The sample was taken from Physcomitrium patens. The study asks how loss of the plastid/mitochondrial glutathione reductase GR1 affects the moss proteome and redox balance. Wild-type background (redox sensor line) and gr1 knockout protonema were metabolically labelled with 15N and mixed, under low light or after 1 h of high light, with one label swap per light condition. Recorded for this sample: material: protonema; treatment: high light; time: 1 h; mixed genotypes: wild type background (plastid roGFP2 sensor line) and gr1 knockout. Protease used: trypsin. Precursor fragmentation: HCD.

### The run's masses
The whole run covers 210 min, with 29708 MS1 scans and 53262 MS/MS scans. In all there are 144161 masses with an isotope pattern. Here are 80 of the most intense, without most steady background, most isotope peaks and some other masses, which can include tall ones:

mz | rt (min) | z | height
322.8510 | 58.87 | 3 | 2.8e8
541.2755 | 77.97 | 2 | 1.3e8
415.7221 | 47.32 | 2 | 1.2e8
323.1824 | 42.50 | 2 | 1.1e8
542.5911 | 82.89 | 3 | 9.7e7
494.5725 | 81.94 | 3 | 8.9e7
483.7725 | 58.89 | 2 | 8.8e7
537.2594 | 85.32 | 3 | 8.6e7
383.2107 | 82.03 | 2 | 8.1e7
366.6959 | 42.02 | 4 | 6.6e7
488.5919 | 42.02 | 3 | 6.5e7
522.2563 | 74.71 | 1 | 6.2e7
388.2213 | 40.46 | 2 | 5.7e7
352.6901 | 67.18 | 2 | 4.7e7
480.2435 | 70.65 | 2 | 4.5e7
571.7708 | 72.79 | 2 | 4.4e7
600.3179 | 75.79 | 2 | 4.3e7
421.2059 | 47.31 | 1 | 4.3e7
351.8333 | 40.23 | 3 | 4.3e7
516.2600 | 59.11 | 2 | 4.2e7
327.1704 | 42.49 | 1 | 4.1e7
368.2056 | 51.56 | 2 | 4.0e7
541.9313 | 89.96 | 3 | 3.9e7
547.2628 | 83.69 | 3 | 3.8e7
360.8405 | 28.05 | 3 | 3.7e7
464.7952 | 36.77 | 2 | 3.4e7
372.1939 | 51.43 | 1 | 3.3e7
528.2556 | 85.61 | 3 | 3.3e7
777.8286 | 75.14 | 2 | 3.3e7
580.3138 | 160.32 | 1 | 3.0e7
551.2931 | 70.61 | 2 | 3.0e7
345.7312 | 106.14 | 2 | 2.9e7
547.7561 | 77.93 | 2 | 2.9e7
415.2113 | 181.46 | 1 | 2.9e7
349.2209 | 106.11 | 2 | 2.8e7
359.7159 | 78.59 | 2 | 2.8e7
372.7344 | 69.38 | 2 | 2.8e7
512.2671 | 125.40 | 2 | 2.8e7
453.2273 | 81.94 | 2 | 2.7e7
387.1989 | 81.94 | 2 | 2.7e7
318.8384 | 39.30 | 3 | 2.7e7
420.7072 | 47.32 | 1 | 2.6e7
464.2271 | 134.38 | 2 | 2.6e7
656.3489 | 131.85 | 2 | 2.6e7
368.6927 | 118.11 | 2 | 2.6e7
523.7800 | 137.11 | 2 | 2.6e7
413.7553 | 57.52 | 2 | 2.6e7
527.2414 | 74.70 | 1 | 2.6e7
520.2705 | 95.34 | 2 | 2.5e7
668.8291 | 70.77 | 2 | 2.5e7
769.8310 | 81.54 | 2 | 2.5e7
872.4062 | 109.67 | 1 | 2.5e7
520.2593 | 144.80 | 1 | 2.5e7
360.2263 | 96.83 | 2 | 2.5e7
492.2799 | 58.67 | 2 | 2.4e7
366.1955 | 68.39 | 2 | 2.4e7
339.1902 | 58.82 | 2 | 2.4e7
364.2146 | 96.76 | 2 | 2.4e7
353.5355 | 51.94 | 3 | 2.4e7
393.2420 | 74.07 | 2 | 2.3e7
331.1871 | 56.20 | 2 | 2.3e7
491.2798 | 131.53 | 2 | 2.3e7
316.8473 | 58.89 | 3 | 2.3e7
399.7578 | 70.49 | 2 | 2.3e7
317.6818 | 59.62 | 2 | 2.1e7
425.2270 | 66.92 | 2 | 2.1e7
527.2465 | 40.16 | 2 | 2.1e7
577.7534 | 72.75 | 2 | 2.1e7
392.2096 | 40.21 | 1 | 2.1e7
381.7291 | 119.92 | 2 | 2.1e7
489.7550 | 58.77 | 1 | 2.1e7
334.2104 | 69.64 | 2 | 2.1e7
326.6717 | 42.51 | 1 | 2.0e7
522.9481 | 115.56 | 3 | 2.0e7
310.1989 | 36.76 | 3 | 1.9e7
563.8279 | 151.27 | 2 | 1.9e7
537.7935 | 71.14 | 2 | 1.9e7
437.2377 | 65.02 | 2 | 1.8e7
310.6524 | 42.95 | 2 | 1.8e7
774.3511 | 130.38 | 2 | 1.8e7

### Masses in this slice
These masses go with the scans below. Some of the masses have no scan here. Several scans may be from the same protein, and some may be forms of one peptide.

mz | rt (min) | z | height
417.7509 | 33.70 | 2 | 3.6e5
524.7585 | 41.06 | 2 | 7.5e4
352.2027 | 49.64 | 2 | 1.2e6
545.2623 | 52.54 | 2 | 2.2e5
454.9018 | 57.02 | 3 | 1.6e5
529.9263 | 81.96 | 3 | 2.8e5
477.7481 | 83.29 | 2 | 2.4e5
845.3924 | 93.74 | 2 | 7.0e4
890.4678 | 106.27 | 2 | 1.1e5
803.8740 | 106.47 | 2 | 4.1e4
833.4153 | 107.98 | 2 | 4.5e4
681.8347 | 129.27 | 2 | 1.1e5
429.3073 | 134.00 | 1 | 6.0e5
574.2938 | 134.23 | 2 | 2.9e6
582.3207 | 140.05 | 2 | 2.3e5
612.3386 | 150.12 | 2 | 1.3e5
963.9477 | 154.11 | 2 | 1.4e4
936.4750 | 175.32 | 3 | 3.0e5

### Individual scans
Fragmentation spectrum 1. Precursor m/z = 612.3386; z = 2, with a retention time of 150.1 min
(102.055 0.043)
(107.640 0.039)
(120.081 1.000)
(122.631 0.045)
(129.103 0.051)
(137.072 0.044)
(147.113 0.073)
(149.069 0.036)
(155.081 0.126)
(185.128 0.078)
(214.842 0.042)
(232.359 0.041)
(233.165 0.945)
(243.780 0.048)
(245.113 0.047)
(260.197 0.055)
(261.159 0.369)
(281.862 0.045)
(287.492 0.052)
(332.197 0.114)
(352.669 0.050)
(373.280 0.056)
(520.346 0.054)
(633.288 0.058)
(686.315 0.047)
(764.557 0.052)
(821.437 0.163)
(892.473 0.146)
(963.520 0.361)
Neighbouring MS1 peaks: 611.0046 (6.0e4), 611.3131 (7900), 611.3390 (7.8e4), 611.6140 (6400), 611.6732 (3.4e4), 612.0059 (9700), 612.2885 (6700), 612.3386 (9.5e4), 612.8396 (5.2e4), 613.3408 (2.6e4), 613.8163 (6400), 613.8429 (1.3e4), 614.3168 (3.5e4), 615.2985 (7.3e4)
Proposed sequence: FLAAGDEFLIK (99%)
Source protein: CTLH domain-containing protein (LOC112286580, A0A7I4EJK1)
Explained peaks: {"102.055": "immonium E", "120.081": "immonium F", "129.103": "y1-H2O", "147.113": "y1", "185.128": "int(LA)", "233.165": "a2", "260.197": "y2", "261.159": "b2", "332.197": "b3", "373.280": "y3", "520.346": "y4", "686.315": "b7-H2O", "821.437": "y7", "892.473": "y8", "963.520": "y9"}

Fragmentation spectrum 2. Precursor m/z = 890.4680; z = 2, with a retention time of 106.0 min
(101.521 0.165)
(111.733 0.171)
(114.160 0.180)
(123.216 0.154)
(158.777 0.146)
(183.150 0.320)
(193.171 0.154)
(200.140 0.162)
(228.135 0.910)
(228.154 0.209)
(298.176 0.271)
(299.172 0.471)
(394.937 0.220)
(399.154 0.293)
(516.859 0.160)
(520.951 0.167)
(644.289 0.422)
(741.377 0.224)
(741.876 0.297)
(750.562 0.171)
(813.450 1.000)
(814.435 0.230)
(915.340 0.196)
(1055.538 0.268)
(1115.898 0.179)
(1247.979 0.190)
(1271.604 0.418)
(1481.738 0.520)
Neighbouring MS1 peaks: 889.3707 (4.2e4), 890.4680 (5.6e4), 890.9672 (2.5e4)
Proposed sequence: NLAPISEGGGAPPQGSLSK (90%)
Source protein: Superoxide dismutase (LOC112295719, A0A2K1IXZ4)
Explained peaks: {"200.140": "a2", "228.135": "b2", "298.176": "int(PIS)", "299.172": "b3", "741.377": "y16^2", "741.876": "y16^2+i", "813.450": "y8", "1055.538": "y12", "1271.604": "y14", "1481.738": "y16"}

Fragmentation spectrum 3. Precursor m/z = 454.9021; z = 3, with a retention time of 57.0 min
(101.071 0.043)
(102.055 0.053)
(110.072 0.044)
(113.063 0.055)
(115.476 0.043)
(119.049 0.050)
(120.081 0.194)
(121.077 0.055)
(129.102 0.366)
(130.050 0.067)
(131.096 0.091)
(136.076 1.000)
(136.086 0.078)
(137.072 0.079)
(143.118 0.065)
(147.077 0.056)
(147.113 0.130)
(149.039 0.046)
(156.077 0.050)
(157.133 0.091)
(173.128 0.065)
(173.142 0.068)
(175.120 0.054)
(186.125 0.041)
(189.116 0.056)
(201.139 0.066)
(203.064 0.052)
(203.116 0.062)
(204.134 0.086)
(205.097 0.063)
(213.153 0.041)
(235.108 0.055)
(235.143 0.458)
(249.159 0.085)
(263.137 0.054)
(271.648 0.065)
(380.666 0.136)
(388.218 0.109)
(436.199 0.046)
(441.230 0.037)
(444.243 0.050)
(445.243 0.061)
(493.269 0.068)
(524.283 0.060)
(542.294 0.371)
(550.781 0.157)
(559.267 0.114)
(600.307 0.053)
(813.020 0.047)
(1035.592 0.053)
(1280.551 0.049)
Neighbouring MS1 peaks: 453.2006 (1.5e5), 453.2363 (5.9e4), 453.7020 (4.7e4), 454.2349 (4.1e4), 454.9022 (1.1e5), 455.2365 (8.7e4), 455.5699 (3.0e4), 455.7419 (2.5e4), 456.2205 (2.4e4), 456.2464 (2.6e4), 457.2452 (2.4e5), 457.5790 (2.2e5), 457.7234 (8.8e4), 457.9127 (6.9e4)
Proposed sequence: YVDSLKDPGPSGK (99%)
Source protein: a variant or close relative of fructose-bisphosphatase (LOC112272655, A9RP60)
Explained peaks: {"129.102": "y1-H2O", "136.076": "immonium Y", "147.113": "y1", "186.125": "y2-H2O", "203.064": "int(DS)", "204.134": "y2", "235.143": "a2", "263.137": "b2", "271.648": "y6^2", "388.218": "y4", "444.243": "int(DSLK)", "445.243": "y5", "493.269": "y10^2", "524.283": "y6-H2O", "542.294": "y6", "550.781": "y11^2", "600.307": "y12^2"}

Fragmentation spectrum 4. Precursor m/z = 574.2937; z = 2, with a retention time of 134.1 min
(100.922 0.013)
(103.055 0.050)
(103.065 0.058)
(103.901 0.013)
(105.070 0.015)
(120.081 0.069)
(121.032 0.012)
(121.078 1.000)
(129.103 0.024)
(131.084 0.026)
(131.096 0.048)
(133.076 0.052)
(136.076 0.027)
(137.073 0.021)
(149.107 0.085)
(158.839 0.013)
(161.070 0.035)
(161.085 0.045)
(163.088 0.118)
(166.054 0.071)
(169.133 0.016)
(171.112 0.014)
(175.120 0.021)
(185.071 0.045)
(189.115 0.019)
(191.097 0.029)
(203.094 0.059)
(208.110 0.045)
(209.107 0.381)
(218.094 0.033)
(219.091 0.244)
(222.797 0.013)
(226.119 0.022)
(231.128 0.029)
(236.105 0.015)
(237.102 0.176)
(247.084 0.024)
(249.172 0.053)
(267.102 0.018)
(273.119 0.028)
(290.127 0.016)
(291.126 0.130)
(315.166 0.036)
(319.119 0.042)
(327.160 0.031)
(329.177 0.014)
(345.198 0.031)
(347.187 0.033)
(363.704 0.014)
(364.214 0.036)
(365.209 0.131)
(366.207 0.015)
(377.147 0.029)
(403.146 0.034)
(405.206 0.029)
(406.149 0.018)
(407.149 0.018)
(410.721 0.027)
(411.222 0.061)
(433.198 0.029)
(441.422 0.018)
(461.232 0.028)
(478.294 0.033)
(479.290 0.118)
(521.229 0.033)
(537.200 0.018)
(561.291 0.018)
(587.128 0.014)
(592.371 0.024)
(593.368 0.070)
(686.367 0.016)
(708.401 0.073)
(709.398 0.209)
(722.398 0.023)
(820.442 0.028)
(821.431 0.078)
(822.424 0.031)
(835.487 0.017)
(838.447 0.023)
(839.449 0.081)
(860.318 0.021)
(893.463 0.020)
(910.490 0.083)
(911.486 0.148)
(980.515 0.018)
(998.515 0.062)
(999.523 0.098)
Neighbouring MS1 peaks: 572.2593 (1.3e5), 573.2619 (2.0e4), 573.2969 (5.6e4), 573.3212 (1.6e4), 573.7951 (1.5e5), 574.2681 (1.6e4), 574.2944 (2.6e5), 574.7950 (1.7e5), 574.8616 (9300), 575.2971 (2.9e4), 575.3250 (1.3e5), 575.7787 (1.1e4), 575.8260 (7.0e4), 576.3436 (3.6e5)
Proposed sequence: unidentified

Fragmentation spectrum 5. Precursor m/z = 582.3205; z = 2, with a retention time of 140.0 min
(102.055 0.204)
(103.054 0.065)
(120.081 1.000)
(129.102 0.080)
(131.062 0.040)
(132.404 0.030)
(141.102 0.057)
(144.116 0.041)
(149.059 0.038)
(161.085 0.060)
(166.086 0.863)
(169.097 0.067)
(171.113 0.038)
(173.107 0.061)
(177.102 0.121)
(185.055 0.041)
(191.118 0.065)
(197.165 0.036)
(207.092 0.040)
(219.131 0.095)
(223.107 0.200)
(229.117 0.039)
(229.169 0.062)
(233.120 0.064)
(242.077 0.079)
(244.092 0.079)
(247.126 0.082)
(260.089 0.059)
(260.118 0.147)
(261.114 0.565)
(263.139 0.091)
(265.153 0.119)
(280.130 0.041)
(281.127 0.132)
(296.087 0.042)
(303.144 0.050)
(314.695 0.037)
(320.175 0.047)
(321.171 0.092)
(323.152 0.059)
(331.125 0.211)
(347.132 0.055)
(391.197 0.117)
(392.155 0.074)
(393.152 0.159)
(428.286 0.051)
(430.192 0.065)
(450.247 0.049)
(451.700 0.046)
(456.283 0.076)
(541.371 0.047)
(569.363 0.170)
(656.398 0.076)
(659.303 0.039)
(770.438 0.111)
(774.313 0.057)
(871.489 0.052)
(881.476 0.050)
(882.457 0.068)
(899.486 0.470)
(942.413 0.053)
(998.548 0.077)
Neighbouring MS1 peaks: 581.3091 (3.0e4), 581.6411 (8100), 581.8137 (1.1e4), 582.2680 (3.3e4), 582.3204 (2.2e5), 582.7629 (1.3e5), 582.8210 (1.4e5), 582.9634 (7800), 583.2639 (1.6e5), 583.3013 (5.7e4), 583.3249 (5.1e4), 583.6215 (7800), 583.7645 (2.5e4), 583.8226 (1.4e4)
Proposed sequence: KLDVISNEVF (99%)
Source protein: fructose-bisphosphatase (LOC112272655, A9RP60)
Explained peaks: {"102.055": "immonium E", "120.081": "immonium F", "166.086": "y1", "229.117": "int(LD)", "244.092": "int(NE)", "265.153": "y2", "331.125": "int(SNE)", "428.286": "a4", "430.192": "int(SNEV)", "450.247": "b8^2", "456.283": "b4", "541.371": "a5", "569.363": "b5", "656.398": "b6", "770.438": "b7", "871.489": "a8", "881.476": "b8-H2O", "882.457": "b8-NH3", "899.486": "b8", "998.548": "b9"}

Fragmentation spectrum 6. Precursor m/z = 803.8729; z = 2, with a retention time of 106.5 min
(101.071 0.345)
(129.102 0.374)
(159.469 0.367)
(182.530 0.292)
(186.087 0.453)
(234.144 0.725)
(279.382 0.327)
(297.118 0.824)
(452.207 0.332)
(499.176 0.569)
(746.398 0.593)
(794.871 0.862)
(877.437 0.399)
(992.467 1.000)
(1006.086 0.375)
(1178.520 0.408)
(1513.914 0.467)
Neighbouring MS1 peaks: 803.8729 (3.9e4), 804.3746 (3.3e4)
Proposed sequence: QGQDSVDMVQDAVSK (90%)
Source protein: Mitochondrial import receptor subunit TOM20 (LOC112293925, A9RL60)
Explained peaks: {"101.071": "a1", "129.102": "y1-H2O", "186.087": "b2", "234.144": "y2", "297.118": "b3-NH3", "499.176": "b5-NH3", "746.398": "y7", "794.871": "prec-H2O^2", "877.437": "y8", "992.467": "y9"}

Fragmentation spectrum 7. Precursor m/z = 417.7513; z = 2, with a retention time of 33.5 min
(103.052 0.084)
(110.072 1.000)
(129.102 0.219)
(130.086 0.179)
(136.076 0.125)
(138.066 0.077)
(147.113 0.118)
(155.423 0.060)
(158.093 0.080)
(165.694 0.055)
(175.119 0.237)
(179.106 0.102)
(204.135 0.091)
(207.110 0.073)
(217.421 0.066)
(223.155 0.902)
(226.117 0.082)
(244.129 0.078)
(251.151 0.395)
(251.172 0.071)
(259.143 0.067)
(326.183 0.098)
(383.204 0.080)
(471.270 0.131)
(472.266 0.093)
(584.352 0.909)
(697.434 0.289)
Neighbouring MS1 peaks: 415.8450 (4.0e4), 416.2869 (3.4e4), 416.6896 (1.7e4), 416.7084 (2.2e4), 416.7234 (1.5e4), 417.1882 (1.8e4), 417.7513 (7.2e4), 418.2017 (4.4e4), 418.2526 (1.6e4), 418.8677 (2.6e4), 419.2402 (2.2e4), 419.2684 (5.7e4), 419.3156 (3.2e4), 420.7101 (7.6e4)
Proposed sequence: HIIAGPAR (99%)
Source protein: FAS1 domain-containing protein (LOC112295742, A0A2K1IWT1)
Explained peaks: {"110.072": "immonium H", "158.093": "y1-NH3", "175.119": "y1", "223.155": "a2", "226.117": "int(AGP)", "251.151": "b2", "326.183": "y3-NH3", "383.204": "y4-NH3", "471.270": "y5", "584.352": "y6", "697.434": "y7"}

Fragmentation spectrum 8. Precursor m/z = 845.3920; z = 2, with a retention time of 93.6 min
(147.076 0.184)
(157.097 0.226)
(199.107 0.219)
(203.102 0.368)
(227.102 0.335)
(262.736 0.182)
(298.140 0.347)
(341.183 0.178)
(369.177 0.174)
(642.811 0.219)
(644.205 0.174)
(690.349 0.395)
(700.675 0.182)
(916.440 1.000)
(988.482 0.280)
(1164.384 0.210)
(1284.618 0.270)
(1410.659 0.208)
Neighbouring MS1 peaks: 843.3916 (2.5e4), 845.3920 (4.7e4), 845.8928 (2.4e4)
Proposed sequence: no confident match

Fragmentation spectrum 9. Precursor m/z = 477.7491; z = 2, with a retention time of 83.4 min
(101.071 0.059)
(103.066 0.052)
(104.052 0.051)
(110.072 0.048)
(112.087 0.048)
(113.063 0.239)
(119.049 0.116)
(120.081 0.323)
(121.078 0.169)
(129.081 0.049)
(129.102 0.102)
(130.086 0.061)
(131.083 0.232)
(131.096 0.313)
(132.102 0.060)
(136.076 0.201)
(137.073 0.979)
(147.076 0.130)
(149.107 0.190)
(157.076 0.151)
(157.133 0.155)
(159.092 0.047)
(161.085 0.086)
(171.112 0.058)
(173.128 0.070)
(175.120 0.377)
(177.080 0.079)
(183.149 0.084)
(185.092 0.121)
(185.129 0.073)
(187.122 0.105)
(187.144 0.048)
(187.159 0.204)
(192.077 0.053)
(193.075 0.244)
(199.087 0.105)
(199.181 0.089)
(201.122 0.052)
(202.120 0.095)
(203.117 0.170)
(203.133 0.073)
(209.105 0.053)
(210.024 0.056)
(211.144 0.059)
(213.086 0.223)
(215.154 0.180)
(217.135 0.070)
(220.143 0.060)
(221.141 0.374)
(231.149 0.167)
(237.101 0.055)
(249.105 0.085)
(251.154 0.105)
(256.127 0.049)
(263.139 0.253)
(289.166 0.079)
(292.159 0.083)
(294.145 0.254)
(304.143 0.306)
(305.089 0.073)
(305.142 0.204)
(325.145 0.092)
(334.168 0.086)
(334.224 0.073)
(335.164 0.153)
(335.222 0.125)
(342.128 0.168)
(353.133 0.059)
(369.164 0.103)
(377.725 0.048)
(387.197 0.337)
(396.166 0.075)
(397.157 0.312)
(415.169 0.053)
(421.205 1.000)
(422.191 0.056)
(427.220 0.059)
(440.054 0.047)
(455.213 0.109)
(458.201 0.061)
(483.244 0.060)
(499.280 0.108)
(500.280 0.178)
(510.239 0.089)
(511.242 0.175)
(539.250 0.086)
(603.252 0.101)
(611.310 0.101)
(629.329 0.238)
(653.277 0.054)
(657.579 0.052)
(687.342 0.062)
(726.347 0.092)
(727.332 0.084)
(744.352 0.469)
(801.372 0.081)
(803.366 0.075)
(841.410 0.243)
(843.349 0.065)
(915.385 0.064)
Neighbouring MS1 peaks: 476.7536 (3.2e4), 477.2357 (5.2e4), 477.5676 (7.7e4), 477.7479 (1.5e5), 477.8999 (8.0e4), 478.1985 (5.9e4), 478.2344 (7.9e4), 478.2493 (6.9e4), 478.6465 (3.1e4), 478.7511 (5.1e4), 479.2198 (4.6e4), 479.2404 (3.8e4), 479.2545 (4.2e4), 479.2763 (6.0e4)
Proposed sequence: IPDEIPDR (99%)
Source protein: CTLH domain-containing protein (LOC112286580, A0A7I4EJK1)
Explained peaks: {"112.087": "immonium R-NH3", "175.120": "y1", "183.149": "a2", "211.144": "b2", "342.128": "int(PDE)", "387.197": "y3", "421.205": "y7^2", "427.220": "a4", "455.213": "b4", "500.280": "y4", "611.310": "y5-H2O", "629.329": "y5", "726.347": "y6-H2O", "727.332": "y6-NH3", "744.352": "y6", "841.410": "y7"}

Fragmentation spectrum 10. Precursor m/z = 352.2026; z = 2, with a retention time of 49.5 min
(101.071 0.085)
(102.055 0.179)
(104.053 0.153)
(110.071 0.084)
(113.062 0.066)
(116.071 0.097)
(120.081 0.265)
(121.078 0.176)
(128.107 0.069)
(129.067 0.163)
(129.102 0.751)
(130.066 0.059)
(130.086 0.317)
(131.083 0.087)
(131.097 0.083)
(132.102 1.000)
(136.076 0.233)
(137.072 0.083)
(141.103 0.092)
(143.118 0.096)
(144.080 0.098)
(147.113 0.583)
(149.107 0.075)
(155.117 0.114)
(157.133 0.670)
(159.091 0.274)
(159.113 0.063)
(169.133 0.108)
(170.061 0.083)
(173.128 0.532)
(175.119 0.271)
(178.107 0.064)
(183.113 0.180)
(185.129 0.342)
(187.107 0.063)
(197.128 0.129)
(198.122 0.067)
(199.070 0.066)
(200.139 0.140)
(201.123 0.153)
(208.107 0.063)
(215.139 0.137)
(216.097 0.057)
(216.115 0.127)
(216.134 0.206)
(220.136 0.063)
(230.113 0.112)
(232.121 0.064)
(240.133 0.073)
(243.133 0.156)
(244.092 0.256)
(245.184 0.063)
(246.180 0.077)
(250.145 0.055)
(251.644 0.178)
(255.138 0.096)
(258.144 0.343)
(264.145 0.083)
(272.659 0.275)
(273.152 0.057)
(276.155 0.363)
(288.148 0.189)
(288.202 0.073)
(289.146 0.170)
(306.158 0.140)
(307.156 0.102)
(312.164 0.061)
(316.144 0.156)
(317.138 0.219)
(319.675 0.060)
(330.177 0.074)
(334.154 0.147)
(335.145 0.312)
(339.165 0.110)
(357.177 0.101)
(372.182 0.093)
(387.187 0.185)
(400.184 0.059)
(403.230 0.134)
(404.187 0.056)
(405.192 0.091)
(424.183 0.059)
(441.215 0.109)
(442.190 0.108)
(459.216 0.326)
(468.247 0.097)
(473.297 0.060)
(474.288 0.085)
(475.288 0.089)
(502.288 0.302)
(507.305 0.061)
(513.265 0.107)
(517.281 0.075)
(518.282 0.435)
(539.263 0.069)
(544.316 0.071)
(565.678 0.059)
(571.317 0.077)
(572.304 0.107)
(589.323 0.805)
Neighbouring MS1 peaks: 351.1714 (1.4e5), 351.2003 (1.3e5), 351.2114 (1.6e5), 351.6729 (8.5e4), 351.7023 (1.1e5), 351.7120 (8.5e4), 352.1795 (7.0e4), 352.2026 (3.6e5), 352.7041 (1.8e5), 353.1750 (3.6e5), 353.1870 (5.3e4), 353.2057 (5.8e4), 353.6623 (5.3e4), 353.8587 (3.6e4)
Proposed sequence: TVGNSIL (95%)
Source protein: Uncharacterized protein (LOC112278904, A9RAY8)
Explained peaks: {"132.102": "y1", "173.128": "a2", "183.113": "b2-H2O", "201.123": "b2", "240.133": "b3-H2O", "245.184": "y2", "258.144": "b3", "372.182": "b4", "441.215": "b5-H2O", "442.190": "b5-NH3", "459.216": "b5", "572.304": "b6"}

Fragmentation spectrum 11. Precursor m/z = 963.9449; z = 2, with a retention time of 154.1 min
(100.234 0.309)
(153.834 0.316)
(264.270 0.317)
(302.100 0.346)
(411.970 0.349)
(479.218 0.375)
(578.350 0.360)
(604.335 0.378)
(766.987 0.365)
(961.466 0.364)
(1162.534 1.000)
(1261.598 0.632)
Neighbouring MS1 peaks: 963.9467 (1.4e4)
Proposed sequence: DGESYLVEWNESEGAIK isolated at M+1 (90%)
Source protein: CTLH domain-containing protein (LOC112286580, A0A7I4EJK1)
Explained peaks: {"302.100": "b3", "604.335": "y6", "1162.534": "y10", "1261.598": "y11"}

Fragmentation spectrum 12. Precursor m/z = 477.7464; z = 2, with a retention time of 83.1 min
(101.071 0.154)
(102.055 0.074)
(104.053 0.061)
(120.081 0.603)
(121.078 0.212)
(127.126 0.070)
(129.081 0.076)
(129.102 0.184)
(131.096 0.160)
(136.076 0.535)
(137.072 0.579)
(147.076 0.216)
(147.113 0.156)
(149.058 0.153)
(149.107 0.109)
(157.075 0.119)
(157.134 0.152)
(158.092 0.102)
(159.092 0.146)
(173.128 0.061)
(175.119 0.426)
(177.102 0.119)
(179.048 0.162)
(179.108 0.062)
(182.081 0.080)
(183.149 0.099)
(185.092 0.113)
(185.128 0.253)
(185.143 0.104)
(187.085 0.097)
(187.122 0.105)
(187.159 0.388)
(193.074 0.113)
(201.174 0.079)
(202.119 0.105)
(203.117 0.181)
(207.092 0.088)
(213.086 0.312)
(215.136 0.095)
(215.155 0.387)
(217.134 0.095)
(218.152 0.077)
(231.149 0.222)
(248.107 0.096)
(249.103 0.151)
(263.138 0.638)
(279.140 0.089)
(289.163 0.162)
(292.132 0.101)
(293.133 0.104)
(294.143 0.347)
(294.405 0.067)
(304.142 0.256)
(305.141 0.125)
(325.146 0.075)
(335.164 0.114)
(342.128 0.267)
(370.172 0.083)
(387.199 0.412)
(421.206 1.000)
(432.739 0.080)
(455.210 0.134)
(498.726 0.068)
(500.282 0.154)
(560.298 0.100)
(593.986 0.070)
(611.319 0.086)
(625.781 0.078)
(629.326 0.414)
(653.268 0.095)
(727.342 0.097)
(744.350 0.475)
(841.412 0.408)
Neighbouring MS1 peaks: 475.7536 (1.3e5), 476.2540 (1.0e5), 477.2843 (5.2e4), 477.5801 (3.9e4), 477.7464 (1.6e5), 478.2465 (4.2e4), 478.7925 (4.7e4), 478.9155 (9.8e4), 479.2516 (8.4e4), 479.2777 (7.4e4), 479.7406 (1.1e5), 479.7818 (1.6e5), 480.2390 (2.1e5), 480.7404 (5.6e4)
The same precursor as scan 9 and at about the same time. The peaks in common include scan 9's b4, y1, y3, y4, y5, y6, y7 and y7^2.
Proposed sequence: IPDEIPDR (99%)
Source protein: CTLH domain-containing protein (LOC112286580, A0A7I4EJK1)
Explained peaks: {"102.055": "immonium E", "158.092": "y1-NH3", "175.119": "y1", "183.149": "a2", "342.128": "int(PDE)", "370.172": "y3-NH3", "387.199": "y3", "421.206": "y7^2", "455.210": "b4", "500.282": "y4", "611.319": "y5-H2O", "629.326": "y5", "744.350": "y6", "841.412": "y7"}

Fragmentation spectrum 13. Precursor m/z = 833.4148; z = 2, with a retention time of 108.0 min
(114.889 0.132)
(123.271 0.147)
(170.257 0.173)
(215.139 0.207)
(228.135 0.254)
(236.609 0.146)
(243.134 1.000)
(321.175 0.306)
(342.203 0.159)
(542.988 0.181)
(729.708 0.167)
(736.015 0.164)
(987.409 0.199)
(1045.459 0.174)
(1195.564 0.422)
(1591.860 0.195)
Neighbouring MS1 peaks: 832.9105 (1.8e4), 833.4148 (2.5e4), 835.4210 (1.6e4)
Proposed sequence: LEVQTTMNQDALSSK isolated at M+1 (90%)
Source protein: Superoxide dismutase (LOC112295719, A0A2K1IXZ4)
Explained peaks: {"215.139": "a2", "228.135": "int(VQ)", "243.134": "b2", "321.175": "y3", "342.203": "b3", "1195.564": "y11"}

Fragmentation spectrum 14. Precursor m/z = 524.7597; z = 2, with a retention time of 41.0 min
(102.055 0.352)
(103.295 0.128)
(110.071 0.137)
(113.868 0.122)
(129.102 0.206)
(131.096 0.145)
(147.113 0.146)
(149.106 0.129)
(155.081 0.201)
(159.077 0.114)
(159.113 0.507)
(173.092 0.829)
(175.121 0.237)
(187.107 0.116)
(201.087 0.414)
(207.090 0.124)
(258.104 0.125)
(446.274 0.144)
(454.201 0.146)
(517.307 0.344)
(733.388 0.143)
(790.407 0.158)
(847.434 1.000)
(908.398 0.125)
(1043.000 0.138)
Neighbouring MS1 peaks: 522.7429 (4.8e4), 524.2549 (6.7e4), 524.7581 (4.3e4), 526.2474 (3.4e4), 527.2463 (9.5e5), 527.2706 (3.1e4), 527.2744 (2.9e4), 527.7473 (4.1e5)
Proposed sequence: AEGGSEAASLR isolated at M+1 (99%)
Source protein: Band 7 domain-containing protein (LOC112291801, A0A2K1JGH9)
Explained peaks: {"102.055": "immonium E", "159.077": "int(AS)", "173.092": "a2", "175.121": "y1", "201.087": "b2", "258.104": "b3", "446.274": "y4", "517.307": "y5", "733.388": "y7", "790.407": "y8", "847.434": "y9"}

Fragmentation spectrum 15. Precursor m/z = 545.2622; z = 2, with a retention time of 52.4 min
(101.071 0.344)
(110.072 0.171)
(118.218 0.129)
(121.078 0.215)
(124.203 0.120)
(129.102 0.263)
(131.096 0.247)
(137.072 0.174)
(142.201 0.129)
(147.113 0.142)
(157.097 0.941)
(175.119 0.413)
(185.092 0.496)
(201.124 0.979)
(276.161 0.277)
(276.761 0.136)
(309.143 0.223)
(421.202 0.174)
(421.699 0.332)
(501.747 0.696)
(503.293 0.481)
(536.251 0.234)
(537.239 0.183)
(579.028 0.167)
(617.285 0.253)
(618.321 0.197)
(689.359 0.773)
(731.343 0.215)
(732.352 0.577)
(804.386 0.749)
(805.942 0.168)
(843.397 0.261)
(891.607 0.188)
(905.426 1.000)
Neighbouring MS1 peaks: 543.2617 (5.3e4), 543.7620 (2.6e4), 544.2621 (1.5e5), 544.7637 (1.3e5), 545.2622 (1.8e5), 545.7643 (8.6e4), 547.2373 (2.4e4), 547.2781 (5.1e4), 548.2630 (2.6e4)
Proposed sequence: SPTDADNLTR (99%)
Source protein: Mitochondrial import receptor subunit TOM20 (LOC112293925, A9RL60)
Explained peaks: {"157.097": "a2", "175.119": "y1", "185.092": "b2", "276.161": "y2", "501.747": "y9^2", "503.293": "y4", "536.251": "prec-H2O^2", "618.321": "y5", "689.359": "y6", "804.386": "y7", "905.426": "y8"}

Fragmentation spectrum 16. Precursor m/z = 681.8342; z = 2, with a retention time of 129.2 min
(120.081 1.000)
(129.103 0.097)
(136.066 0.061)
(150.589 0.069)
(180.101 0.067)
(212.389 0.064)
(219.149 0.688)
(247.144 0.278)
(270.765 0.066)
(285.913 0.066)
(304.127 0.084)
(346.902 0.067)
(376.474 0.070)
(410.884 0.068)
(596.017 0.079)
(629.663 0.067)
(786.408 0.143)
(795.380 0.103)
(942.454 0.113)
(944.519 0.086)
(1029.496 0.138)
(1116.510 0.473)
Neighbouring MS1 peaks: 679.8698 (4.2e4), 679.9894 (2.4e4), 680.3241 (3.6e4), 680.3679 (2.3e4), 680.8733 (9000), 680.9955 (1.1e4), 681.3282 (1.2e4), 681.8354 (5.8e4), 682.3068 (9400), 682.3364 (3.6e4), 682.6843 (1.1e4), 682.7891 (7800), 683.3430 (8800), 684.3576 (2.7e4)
Proposed sequence: VFSSFNEELYK (90%)
Source protein: CTLH domain-containing protein (LOC112286580, A0A7I4EJK1)
Explained peaks: {"120.081": "immonium F", "129.103": "y1-H2O", "219.149": "a2", "247.144": "b2", "795.380": "y6", "942.454": "y7", "1029.496": "y8", "1116.510": "y9"}

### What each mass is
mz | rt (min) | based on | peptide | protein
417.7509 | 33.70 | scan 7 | HIIAGPAR | FAS1 domain-containing protein (A0A2K1IWT1)
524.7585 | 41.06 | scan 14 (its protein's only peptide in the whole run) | AEGGSEAASLR isolated at M+1 | Band 7 domain-containing protein (A0A2K1JGH9) (rests on one peptide)
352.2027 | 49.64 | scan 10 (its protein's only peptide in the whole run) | TVGNSIL | Uncharacterized protein (A9RAY8) (rests on one peptide)
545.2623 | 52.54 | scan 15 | SPTDADNLTR | Mitochondrial import receptor subunit TOM20 (A9RL60)
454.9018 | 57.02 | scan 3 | YVDSLKDPGPSGK | a variant or close relative of fructose-bisphosphatase (A9RP60)
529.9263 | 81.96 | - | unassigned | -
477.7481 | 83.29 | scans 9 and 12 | IPDEIPDR | CTLH domain-containing protein (A0A7I4EJK1)
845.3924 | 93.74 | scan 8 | unassigned | -
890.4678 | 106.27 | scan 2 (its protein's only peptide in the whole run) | NLAPISEGGGAPPQGSLSK | Superoxide dismutase (A0A2K1IXZ4) (rests on one peptide)
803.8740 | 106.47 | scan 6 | QGQDSVDMVQDAVSK | Mitochondrial import receptor subunit TOM20 (A9RL60)
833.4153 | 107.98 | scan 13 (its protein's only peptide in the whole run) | LEVQTTMNQDALSSK isolated at M+1 | Superoxide dismutase (A0A2K1IXZ4) (rests on one peptide)
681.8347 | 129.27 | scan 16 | VFSSFNEELYK | CTLH domain-containing protein (A0A7I4EJK1)
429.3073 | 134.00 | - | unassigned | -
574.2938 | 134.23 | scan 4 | unassigned | -
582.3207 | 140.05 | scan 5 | KLDVISNEVF | fructose-bisphosphatase (A9RP60)
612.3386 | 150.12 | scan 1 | FLAAGDEFLIK | CTLH domain-containing protein (A0A7I4EJK1)
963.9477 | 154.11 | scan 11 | DGESYLVEWNESEGAIK isolated at M+1 | CTLH domain-containing protein (A0A7I4EJK1)
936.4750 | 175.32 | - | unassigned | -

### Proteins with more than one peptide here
- Scans 1, 9, 11, 12 and 16: 4 peptides of CTLH domain-containing protein (LOC112286580, A0A7I4EJK1). These scans cover residues 103-113, 568-584, 607-617 and 761-768 of its 1158 residues.
- Scans 2 and 13: 2 peptides of Superoxide dismutase (LOC112295719, A0A2K1IXZ4). These scans cover residues 109-127 and 167-181 of its 227 residues.
- Scans 3 and 5: 2 peptides of fructose-bisphosphatase (LOC112272655, A9RP60) or of its close relatives.
- Scans 6 and 15: 2 peptides of Mitochondrial import receptor subunit TOM20 (LOC112293925, A9RL60). These scans cover residues 28-37 and 50-64 of its 204 residues.